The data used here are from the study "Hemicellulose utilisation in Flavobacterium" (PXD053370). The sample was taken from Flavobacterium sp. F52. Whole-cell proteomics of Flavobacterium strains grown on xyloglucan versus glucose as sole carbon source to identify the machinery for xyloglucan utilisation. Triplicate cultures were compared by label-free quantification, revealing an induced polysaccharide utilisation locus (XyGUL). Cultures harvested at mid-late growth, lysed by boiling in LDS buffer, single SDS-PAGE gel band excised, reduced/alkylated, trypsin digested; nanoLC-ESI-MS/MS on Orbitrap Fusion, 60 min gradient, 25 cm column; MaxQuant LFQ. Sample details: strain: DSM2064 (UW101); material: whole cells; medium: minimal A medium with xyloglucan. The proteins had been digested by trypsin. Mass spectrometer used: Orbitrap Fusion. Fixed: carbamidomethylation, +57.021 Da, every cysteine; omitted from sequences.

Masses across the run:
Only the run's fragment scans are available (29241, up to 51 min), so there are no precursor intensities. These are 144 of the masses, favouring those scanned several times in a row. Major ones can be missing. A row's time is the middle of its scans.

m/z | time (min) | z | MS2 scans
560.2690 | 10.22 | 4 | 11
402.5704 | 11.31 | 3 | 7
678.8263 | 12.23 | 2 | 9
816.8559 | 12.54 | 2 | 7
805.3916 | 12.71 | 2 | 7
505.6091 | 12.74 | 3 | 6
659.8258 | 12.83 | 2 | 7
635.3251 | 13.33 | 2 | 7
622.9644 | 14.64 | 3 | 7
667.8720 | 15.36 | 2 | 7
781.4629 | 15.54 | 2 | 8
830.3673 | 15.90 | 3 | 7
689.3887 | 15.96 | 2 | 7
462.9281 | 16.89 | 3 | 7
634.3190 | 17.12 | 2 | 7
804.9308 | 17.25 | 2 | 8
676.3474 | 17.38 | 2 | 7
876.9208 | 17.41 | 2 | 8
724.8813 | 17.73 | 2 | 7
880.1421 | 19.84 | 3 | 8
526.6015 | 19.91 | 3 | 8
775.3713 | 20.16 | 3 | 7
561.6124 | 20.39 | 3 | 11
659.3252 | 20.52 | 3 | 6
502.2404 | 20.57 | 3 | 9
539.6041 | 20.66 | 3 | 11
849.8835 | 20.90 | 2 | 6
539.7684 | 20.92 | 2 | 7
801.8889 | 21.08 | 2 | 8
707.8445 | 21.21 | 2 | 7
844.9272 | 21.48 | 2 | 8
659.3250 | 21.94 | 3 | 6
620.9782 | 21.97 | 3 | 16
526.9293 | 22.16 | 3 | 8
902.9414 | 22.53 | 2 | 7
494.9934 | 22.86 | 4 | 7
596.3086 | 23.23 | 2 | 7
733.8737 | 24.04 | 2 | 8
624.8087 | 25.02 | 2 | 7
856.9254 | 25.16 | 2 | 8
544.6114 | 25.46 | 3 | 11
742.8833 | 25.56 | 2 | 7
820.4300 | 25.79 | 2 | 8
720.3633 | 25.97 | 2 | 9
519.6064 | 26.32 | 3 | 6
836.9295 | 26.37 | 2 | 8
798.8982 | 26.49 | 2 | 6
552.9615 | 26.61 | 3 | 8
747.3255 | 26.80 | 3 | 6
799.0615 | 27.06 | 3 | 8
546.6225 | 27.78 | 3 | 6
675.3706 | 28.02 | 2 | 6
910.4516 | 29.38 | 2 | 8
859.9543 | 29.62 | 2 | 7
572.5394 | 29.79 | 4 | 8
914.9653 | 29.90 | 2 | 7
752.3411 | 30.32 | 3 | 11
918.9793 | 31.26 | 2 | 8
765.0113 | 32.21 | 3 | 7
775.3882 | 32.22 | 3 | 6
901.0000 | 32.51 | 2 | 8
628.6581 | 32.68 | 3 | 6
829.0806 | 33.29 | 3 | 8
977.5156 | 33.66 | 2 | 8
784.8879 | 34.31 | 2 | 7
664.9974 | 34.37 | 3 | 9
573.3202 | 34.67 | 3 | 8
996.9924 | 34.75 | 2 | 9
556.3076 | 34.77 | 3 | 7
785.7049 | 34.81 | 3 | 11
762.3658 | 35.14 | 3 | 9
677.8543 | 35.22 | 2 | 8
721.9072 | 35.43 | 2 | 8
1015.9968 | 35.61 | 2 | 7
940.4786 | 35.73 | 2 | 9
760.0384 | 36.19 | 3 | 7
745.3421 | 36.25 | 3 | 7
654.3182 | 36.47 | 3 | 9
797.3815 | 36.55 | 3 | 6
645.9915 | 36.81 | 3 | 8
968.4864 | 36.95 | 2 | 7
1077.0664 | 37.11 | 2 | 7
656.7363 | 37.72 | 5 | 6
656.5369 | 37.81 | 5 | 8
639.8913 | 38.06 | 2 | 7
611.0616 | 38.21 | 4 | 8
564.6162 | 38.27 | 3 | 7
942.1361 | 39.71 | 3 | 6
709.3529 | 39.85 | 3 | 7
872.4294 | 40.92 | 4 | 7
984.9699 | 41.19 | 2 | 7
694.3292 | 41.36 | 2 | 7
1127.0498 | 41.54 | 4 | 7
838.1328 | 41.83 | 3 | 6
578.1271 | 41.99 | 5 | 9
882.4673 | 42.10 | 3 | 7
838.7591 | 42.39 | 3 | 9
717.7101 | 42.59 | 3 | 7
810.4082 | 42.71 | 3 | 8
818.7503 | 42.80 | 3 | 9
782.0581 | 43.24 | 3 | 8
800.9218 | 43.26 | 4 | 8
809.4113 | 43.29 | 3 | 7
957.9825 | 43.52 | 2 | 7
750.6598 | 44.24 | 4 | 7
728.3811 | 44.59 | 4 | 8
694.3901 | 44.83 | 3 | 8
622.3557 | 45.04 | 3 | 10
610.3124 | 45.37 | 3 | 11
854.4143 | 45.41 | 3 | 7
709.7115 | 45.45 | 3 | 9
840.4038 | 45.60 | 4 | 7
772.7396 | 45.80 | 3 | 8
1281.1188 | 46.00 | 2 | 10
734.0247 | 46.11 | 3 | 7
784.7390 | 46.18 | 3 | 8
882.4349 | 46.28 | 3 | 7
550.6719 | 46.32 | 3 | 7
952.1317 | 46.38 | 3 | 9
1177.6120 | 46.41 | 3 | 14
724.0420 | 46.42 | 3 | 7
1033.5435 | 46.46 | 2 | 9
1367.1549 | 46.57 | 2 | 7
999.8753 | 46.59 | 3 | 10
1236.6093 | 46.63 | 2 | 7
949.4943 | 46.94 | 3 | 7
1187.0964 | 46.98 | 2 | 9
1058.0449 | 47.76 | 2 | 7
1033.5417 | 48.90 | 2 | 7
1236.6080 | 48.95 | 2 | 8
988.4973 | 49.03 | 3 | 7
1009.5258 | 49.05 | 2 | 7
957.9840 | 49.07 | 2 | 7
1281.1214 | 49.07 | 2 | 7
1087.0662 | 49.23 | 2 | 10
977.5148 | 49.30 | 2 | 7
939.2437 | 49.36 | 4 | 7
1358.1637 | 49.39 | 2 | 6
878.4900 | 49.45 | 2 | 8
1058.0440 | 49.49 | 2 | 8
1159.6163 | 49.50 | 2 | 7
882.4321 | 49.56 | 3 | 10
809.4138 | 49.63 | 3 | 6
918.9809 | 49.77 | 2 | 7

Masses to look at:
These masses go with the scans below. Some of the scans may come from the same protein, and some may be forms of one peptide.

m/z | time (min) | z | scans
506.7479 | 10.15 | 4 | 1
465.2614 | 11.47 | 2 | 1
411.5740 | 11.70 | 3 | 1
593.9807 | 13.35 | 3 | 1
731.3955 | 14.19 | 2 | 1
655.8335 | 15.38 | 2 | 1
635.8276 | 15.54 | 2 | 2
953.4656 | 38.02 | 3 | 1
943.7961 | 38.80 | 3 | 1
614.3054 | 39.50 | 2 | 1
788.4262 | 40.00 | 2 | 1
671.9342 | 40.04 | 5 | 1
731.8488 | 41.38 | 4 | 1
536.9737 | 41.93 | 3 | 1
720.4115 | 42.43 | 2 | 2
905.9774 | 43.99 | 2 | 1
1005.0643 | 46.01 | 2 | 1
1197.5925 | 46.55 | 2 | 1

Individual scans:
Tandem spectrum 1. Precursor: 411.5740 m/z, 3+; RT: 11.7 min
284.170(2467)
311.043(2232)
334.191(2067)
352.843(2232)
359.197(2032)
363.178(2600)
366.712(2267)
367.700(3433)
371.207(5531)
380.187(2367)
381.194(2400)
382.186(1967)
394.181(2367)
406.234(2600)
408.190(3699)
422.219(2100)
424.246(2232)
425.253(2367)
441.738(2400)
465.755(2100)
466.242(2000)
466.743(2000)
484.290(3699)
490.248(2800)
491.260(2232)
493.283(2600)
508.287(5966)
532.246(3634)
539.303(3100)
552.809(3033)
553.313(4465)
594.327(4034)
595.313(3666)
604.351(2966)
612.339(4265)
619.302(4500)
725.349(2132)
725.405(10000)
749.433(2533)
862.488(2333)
Fragment matches: 284.170 (y2 +HK); 371.207 (y3 +S); 484.290 (y4 +I); 612.339 (y5 +Q); 862.488 (y7 +HL); 552.809 (y9++ +LE); 508.287 (b4); 749.433 (b6 +LQ); 594.327 (y5-H2O); 595.313 (y5-NH3); 491.260 (b4-NH3); 604.351 (b5-NH3); 366.712 (b6-NH3++); 466.242 (internal-QISH)
Top candidate: KLEHLQISHK (0.99)

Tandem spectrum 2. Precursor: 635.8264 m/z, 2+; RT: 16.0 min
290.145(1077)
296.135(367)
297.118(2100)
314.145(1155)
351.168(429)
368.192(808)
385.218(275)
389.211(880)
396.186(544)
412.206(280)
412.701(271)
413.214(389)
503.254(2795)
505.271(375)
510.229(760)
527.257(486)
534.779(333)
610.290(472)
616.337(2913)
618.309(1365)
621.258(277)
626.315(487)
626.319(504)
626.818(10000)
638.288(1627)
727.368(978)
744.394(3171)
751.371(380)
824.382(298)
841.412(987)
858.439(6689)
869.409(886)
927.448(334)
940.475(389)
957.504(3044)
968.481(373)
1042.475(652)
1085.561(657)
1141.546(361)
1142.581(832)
Fragment matches: 290.145 (y2 +DR); 389.211 (y3 +V); 503.254 (y4 +N); 616.337 (y5 +L); 744.394 (y6 +Q); 858.439 (y7 +N); 957.504 (y8 +V); 1085.561 (y9 +Q); 1142.581 (y10 +G); 314.145 (b3 +QGQ); 413.214 (b4 +V); 527.257 (b5 +N); 727.368 (y6-NH3); 841.412 (y7-NH3); 940.475 (y8-NH3); 534.779 (y9-NH3++); 296.135 (b3-H2O); 297.118 (b3-NH3); 396.186 (b4-NH3); 510.229 (b5-NH3); 638.288 (b6-NH3); 751.371 (b7-NH3); 385.218 (a4); 626.818 (precursor-H2O++)
Top candidate: QGQVNQLNVDR (0.99)
From: Bifunctional aldehyde dehydrogenase/enoyl-CoA hydratase (NU08_0751, A0A444W247, Flavobacterium anhuiense)

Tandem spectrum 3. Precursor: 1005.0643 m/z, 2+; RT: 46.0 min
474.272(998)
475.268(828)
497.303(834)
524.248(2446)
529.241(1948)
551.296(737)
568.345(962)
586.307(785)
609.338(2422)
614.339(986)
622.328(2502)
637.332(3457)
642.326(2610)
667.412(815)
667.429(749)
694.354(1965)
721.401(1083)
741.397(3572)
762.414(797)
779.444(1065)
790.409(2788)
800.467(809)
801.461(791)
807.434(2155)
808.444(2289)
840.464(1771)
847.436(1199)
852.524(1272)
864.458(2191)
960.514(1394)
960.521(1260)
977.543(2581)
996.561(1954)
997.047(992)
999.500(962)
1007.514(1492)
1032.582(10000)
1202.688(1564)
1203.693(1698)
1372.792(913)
Fragment matches: 551.296 (y4); 622.328 (y5 +A); 721.401 (y6 +V); 1032.582 (y9 +PTL); 1202.688 (y11 +GI); 1372.792 (y13 +GI); 800.467 (y15++ +NL); 524.248 (b4); 637.332 (b5 +L); 694.354 (b6 +G); 807.434 (b7 +I); 864.458 (b8 +G); 977.543 (b9 +I); 790.409 (b7-NH3); 847.436 (b8-NH3); 960.521 (b9-NH3); 609.338 (a5); 779.444 (a7); 996.561 (precursor-NH3++); 474.272 (internal-FVNL); 1203.693 (y11 13C)
Top candidate: YFVNLGIGIPTLVANYVR (0.99)
From: 3-oxoacid CoA-transferase subunit B (SAMN02927916_0999, A0ABY0LC99, Flavobacterium anhuiense)

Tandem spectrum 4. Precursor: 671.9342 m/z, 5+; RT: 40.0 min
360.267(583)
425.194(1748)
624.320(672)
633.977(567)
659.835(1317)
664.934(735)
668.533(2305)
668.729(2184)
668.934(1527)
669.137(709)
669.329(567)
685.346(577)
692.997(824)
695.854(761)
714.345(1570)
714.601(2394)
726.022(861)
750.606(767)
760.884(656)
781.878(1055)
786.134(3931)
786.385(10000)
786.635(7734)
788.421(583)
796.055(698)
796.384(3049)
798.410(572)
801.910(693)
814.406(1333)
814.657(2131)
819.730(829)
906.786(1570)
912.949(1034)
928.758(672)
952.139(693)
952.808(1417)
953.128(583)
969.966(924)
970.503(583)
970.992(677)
Fragment matches: 624.320 (y10++); 659.835 (y11++ +A); 969.966 (y16++); 796.055 (y20+++); 819.730 (y21+++ +A); 952.139 (y24+++ +HFI); 786.385 (b6); 970.503 (b8 +IA); 668.533 (precursor-NH3^5); 425.194 (internal-TWH); 668.729 (precursor-NH3^5 13C); 668.934 (precursor-NH3^5 13C2); 669.137 (precursor-NH3^5 13C3)
Top candidate: TLTWHFIAPNVHDFTWAADKEYTHDIVK (0.90)
From: Peptidase M1 membrane alanine aminopeptidase domain-containing protein (BB050_01412, A0AAC9D152, Flavobacterium anhuiense)

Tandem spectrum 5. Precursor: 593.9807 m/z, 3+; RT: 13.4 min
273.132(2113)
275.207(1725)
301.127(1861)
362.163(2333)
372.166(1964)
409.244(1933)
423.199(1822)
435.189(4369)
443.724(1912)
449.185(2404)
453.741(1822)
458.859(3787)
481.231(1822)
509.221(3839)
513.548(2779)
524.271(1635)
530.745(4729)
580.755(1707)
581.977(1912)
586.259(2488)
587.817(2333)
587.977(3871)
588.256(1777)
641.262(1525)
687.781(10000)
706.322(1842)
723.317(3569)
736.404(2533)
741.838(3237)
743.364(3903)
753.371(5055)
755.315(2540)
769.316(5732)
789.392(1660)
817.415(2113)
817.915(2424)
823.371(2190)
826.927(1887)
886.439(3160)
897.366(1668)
Fragment matches: 275.207 (y2 +KK); 743.364 (y6); 736.404 (b6); 587.817 (b10++); 753.371 (b13++ +ESD); 817.415 (b14++ +K); 453.741 (b8-H2O++); 587.977 (precursor-H2O+++); 817.915 (b14++ 13C)
Top candidate: RHELSLSTIHESDKK (0.90)

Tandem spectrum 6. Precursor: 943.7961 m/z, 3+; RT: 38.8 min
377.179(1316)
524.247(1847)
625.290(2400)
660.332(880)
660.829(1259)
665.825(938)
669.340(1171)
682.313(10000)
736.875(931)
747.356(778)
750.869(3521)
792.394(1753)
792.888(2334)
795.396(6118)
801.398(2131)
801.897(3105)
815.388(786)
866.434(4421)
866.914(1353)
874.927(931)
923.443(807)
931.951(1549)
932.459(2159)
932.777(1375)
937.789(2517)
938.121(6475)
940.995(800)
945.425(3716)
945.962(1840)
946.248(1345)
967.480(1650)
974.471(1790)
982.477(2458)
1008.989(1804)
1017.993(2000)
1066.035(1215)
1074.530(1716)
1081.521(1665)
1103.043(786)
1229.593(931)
Fragment matches: 377.179 (y3 +SDR); 524.247 (y4 +F); 625.290 (y5 +T); 682.313 (y6 +G); 795.396 (y7 +I); 866.434 (y8 +A); 967.480 (y9 +T); 1081.521 (y10 +N); 669.340 (b12++); 750.869 (b13++ +Y); 801.398 (b14++ +T); 874.927 (b15++ +F); 931.951 (b16++ +N); 982.477 (b17++ +T); 1017.993 (b18++ +A); 1074.530 (b19++ +I); 1103.043 (b20++ +G); 660.332 (b12-H2O++); 660.829 (b12-NH3++); 792.394 (b14-H2O++); 792.888 (b14-NH3++); 923.443 (b16-NH3++); 1008.989 (b18-H2O++); 937.789 (precursor-H2O+++); 938.121 (precursor-NH3+++); 801.897 (b14++ 13C); 932.459 (b16++ 13C)
Top candidate: LTNTLHNLQTSNYTFNTAIGTFSDR (0.90)

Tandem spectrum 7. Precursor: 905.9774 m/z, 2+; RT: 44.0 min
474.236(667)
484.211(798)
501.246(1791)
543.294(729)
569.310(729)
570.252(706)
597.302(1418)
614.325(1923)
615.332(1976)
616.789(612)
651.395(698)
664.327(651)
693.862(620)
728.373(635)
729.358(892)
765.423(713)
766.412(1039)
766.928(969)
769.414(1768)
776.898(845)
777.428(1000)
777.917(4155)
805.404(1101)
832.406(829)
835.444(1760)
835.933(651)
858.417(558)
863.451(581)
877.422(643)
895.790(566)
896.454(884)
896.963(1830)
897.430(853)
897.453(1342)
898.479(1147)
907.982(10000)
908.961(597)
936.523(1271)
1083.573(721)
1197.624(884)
Fragment matches: 651.395 (y5); 766.412 (y6 +N[Deamidated]); 936.523 (y8 +GI); 1083.573 (y9 +F); 1197.624 (y10 +N); 777.917 (y13++ +PFL); 501.246 (b5); 614.325 (b6 +L); 728.373 (b7 +N); 769.414 (y13-NH3++); 484.211 (b5-NH3); 597.302 (b6-NH3); 858.417 (b8-NH3); 896.963 (precursor-H2O++); 897.453 (precursor-NH3++)
Top candidate: AANPFLNFGIN[Deamidated]TYVIR (0.80)

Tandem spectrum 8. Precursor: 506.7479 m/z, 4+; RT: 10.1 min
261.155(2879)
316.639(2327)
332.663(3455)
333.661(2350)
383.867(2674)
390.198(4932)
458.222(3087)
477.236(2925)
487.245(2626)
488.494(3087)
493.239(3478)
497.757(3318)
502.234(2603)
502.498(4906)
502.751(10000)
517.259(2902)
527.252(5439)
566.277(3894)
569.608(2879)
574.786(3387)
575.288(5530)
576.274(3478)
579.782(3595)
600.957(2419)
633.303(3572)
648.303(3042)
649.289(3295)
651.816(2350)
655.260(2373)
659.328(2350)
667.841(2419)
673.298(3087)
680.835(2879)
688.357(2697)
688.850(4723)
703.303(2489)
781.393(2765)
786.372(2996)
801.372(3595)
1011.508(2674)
Fragment matches: 261.155 (y2 +NK); 390.198 (y3 +E); 527.252 (y4 +H); 332.663 (y5++ +H); 801.372 (y6 +H); 1011.508 (y8 +PI); 574.786 (y9++ +H); 688.357 (y11++ +NI); 575.288 (y14+++ +YNA); 649.289 (b6); 680.835 (b12++); 566.277 (y9-NH3++); 316.639 (b6-NH3++); 502.498 (precursor-NH3++++); 502.751 (precursor-NH3++++ 13C)
Top candidate: GDKYNANIHPIHHHENK (0.99)

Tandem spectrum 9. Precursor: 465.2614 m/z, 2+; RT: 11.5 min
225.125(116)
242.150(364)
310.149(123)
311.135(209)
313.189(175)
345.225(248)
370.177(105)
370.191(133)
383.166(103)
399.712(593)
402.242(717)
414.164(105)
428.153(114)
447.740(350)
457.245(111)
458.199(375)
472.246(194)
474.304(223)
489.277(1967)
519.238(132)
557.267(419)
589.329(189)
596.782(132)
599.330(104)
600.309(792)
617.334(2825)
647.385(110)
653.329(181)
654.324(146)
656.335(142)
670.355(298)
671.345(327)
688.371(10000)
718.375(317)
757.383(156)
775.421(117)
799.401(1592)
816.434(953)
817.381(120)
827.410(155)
Fragment matches: 345.225 (y3 +VAR); 402.242 (y4 +G); 489.277 (y5 +S); 617.334 (y6 +Q); 688.371 (y7 +A); 816.434 (y8 +Q); 242.150 (b2 +LQ); 313.189 (b3 +A); 472.246 (y5-NH3); 599.330 (y6-H2O); 600.309 (y6-NH3); 670.355 (y7-H2O); 671.345 (y7-NH3); 799.401 (y8-NH3); 399.712 (y8-H2O++); 225.125 (b2-NH3)
Top candidate: LQAQSGVAR (0.95)
From: UDP-3-O-acylglucosamine N-acyltransferase (lpxD, A0A444VYJ1, Flavobacterium anhuiense)
Likely interfering peptide: GREDVISR, charge 2, m/z 466.25; its peaks: 458.199 (b4); 474.304 (y4); 557.267 (b5); 589.329 (y5); 718.375 (y6); 757.383 (b7)

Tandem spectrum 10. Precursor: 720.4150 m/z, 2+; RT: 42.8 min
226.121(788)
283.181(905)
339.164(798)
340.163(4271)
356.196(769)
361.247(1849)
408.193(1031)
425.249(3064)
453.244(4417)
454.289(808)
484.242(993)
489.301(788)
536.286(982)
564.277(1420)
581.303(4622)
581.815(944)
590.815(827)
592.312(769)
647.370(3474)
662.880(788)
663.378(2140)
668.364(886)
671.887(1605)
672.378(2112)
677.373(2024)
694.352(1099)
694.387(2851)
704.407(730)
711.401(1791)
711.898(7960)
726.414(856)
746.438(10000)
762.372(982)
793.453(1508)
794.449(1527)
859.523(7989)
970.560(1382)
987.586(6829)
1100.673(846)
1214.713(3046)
Fragment matches: 987.586 (y9); 1100.673 (y10 +I); 1214.713 (y11 +N); 226.121 (b3 +GAP); 340.163 (b4 +N); 453.244 (b5 +I); 970.560 (y9-NH3); 425.249 (a5); 711.401 (precursor-H2O++); 711.898 (precursor-NH3++)
Top candidate: GAPNIALADFILPK (0.60)
From: Methionine synthase (NU08_1110, A0A444W3J4, Flavobacterium anhuiense), if the peptide is right

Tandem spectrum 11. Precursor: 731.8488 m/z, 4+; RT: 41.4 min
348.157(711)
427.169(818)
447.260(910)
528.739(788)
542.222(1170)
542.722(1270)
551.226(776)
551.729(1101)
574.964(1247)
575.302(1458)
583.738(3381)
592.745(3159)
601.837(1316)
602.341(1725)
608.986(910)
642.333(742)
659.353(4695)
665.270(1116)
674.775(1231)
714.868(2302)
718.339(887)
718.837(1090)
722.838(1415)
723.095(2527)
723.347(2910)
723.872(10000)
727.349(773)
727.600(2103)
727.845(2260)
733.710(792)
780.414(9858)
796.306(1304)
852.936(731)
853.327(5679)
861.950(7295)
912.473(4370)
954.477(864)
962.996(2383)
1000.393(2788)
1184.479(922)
Fragment matches: 447.260 (y4); 601.837 (y11++); 659.353 (y12++ +D); 723.872 (y13++ +E); 780.414 (y14++ +I); 861.950 (y15++ +Y); 574.964 (y15+++); 912.473 (y16++ +T); 962.996 (y17++ +T); 642.333 (y17+++); 796.306 (b6); 853.327 (b7 +G); 427.169 (b7++); 1000.393 (b8 +F); 551.226 (b9++ +T); 714.868 (y13-H2O++); 852.936 (y15-H2O++); 954.477 (y17-NH3++); 542.222 (b9-H2O++); 1184.479 (b10-H2O); 592.745 (b10-H2O++); 727.349 (precursor-H2O++++); 727.600 (precursor-NH3++++); 542.722 (b9-H2O++ 13C); 575.302 (y15+++ 13C); 602.341 (y11++ 13C); 727.845 (precursor-NH3++++ 13C)
Top candidate: HPWMDEGFTTYIEDSALNELKGDKK (0.90)
From: Peptidase M1 membrane alanine aminopeptidase domain-containing protein (BB050_01412, A0AAC9D152, Flavobacterium anhuiense)

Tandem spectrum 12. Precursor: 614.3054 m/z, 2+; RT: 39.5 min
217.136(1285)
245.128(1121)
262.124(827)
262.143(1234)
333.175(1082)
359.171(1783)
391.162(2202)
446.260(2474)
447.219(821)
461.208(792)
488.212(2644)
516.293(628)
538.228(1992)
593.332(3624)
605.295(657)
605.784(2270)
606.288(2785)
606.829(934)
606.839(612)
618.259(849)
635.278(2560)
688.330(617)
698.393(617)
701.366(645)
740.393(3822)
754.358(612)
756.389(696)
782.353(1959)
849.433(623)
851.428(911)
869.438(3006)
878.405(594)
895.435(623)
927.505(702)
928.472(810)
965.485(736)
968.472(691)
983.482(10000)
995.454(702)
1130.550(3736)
Fragment matches: none made
Top candidate: unassigned

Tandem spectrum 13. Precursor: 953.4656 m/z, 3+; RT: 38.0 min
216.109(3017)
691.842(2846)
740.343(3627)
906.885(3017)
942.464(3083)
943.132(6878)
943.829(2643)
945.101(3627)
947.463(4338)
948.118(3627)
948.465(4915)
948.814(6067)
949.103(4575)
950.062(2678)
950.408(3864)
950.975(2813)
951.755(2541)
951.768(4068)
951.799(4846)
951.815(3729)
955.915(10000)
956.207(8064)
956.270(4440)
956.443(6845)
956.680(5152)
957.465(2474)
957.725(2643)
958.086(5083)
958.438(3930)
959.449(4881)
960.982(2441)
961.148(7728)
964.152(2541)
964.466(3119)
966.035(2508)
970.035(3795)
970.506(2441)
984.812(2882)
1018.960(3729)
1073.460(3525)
Fragment matches: none made
Top candidate: no reliable match

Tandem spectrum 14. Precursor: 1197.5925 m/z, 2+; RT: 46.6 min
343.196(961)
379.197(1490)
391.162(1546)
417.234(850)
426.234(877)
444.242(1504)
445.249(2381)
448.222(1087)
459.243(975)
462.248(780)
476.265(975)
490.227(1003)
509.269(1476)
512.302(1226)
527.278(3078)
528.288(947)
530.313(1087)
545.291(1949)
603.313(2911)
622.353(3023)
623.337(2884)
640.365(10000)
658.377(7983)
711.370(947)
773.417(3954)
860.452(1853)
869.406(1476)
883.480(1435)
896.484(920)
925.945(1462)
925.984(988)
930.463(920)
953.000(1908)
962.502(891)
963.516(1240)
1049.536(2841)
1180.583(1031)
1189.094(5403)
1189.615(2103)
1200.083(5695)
Fragment matches: 476.265 (y4); 623.337 (y5 +F); 343.196 (b3 +QTI); 444.242 (b4 +T); 545.291 (b5 +T); 658.377 (b6 +L); 883.480 (b9 +PGA); 459.243 (y4-NH3); 426.234 (b4-H2O); 527.278 (b5-H2O); 640.365 (b6-H2O); 1189.094 (precursor-NH3++); 417.234 (internal-TITT)
Top candidate: QTITTLPGASFFDSAFSFGMIR (0.85)
From: 3-oxoacid CoA-transferase subunit B (SAMN02927916_0999, A0ABY0LC99, Flavobacterium anhuiense)
Likely interfering peptide: GADVFIGLSSGDILSPEMLLTMK, charge 2, m/z 1197.62; its peaks: 379.197 (y3); 490.227 (b5); 603.313 (b6); 773.417 (b8); 860.452 (b9); 962.502 (y8); 1049.536 (y9)

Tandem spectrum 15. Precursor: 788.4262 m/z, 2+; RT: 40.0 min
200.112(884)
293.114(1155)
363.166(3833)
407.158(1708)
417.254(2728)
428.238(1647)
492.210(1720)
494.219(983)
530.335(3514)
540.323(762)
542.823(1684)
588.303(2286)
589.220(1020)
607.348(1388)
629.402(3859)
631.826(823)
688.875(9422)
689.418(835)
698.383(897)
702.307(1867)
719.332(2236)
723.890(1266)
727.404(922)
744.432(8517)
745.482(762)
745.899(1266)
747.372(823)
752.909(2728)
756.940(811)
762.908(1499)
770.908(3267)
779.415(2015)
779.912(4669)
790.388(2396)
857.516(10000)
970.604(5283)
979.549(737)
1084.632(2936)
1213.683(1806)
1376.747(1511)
Fragment matches: 417.254 (y3 +NKR); 530.335 (y4 +L); 629.402 (y5 +V); 744.432 (y6 +D); 857.516 (y7 +L); 970.604 (y8 +L); 1084.632 (y9 +N); 542.823 (y9++); 1213.683 (y10 +E); 607.348 (y10++); 1376.747 (y11 +Y); 688.875 (y11++); 752.909 (y12++ +Q); 363.166 (b3 +AQY); 492.210 (b4 +E); 719.332 (b6 +NL); 727.404 (y6-NH3); 589.220 (b5-NH3); 702.307 (b6-NH3); 779.415 (precursor-H2O++); 779.912 (precursor-NH3++); 293.114 (internal-YE)
Top candidate: AQYENLLDVLNKR (0.99)

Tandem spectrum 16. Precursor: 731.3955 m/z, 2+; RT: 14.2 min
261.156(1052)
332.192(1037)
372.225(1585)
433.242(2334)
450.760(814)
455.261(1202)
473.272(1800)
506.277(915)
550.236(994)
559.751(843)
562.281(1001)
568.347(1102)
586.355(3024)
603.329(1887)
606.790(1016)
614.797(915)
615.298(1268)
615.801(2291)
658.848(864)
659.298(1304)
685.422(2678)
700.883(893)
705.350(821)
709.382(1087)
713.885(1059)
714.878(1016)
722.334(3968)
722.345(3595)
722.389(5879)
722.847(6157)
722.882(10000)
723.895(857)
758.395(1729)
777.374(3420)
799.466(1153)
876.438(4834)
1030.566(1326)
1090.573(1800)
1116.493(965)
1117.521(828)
Fragment matches: 261.156 (y2 +NK); 332.192 (y3 +A); 433.242 (y4 +T); 562.281 (y5 +E); 777.374 (y7 +NT); 876.438 (y8 +V); 1090.573 (y10 +TI); 372.225 (b4); 473.272 (b5 +T); 586.355 (b6 +I); 685.422 (b7 +V); 799.466 (b8 +N); 450.760 (b9++ +T); 455.261 (b5-H2O); 568.347 (b6-H2O); 506.277 (b10-H2O++); 722.389 (precursor-H2O++); 722.882 (precursor-NH3++)
Top candidate: KGSVTIVNTETANK (0.99)

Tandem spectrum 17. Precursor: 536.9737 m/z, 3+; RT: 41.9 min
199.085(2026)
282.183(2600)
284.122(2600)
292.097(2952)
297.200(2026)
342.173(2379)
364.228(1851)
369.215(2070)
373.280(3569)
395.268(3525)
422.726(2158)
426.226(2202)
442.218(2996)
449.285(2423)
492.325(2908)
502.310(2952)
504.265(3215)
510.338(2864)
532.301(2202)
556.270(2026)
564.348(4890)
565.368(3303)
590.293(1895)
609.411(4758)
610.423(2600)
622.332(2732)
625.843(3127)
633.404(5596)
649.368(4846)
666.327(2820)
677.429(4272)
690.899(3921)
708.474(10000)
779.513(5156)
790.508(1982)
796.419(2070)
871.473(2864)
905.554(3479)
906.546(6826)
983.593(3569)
Fragment matches: 373.280 (y3 +ILK); 510.338 (y4 +H); 609.411 (y5 +V); 708.474 (y6 +V); 779.513 (y7 +A); 983.593 (y9 +GF); 492.325 (y4-H2O); 284.122 (internal-PAD); 449.285 (internal-VVHI)
Top candidate: QTPADIGFAVVHILK (0.90)

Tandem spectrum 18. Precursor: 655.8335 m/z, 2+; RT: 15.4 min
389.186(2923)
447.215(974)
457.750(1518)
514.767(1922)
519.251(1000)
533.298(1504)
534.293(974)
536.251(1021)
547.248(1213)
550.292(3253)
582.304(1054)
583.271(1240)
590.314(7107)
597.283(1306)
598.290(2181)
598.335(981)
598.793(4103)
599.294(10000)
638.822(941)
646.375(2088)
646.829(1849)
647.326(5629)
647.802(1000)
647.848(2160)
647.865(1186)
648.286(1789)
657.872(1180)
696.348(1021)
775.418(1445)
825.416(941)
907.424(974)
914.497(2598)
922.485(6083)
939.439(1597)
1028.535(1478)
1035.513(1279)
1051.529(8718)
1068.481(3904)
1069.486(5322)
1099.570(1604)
Fragment matches: 533.298 (y4); 646.375 (y5 +I); 775.418 (y6 +E); 922.485 (y7 +F); 1051.529 (y8 +E); 590.314 (y9++ +K); 389.186 (b3 +MKE); 536.251 (b4 +F); 907.424 (b7 +EIE); 1035.513 (b8 +K); 646.829 (precursor-H2O++); 647.326 (precursor-NH3++)
Top candidate: MKEFEIEKEK (0.99)

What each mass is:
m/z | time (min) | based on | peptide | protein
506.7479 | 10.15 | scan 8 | GDKYNANIHPIHHHENK | -
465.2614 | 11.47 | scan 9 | LQAQSGVAR | lpxD
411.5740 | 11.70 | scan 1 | KLEHLQISHK | -
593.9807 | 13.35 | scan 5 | RHELSLSTIHESDKK | -
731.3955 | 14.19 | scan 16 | KGSVTIVNTETANK | -
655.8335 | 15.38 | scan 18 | MKEFEIEKEK | -
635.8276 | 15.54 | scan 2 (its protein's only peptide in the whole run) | QGQVNQLNVDR | Bifunctional aldehyde dehydrogenase/enoyl-CoA hydratase (A0A444W247) (rests on one peptide)
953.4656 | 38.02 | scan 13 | not assigned | -
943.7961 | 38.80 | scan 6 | LTNTLHNLQTSNYTFNTAIGTFSDR | -
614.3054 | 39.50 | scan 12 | not assigned | -
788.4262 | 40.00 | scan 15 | AQYENLLDVLNKR | -
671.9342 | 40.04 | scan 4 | TLTWHFIAPNVHDFTWAADKEYTHDIVK | Peptidase M1 membrane alanine aminopeptidase domain-containing protein (A0AAC9D152)
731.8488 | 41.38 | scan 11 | HPWMDEGFTTYIEDSALNELKGDKK | Peptidase M1 membrane alanine aminopeptidase domain-containing protein (A0AAC9D152)
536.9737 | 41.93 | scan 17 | QTPADIGFAVVHILK | -
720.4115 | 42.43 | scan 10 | GAPNIALADFILPK (uncertain) | Methionine synthase (A0A444W3J4), if the peptide is right
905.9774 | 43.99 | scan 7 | AANPFLNFGIN[Deamidated]TYVIR (uncertain) | -
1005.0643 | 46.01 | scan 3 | YFVNLGIGIPTLVANYVR | 3-oxoacid CoA-transferase subunit B (A0ABY0LC99)
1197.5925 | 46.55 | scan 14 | QTITTLPGASFFDSAFSFGMIR | 3-oxoacid CoA-transferase subunit B (A0ABY0LC99)

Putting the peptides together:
- Scans 3 and 14: 2 peptides of 3-oxoacid CoA-transferase subunit B (SAMN02927916_0999, A0ABY0LC99, Flavobacterium anhuiense). These scans cover residues 20-37 and 72-93 of its 218 residues.
- Scans 4 and 11: 2 peptides of Peptidase M1 membrane alanine aminopeptidase domain-containing protein (BB050_01412, A0AAC9D152, Flavobacterium anhuiense). These scans cover residues 273-300 and 398-422 of its 640 residues.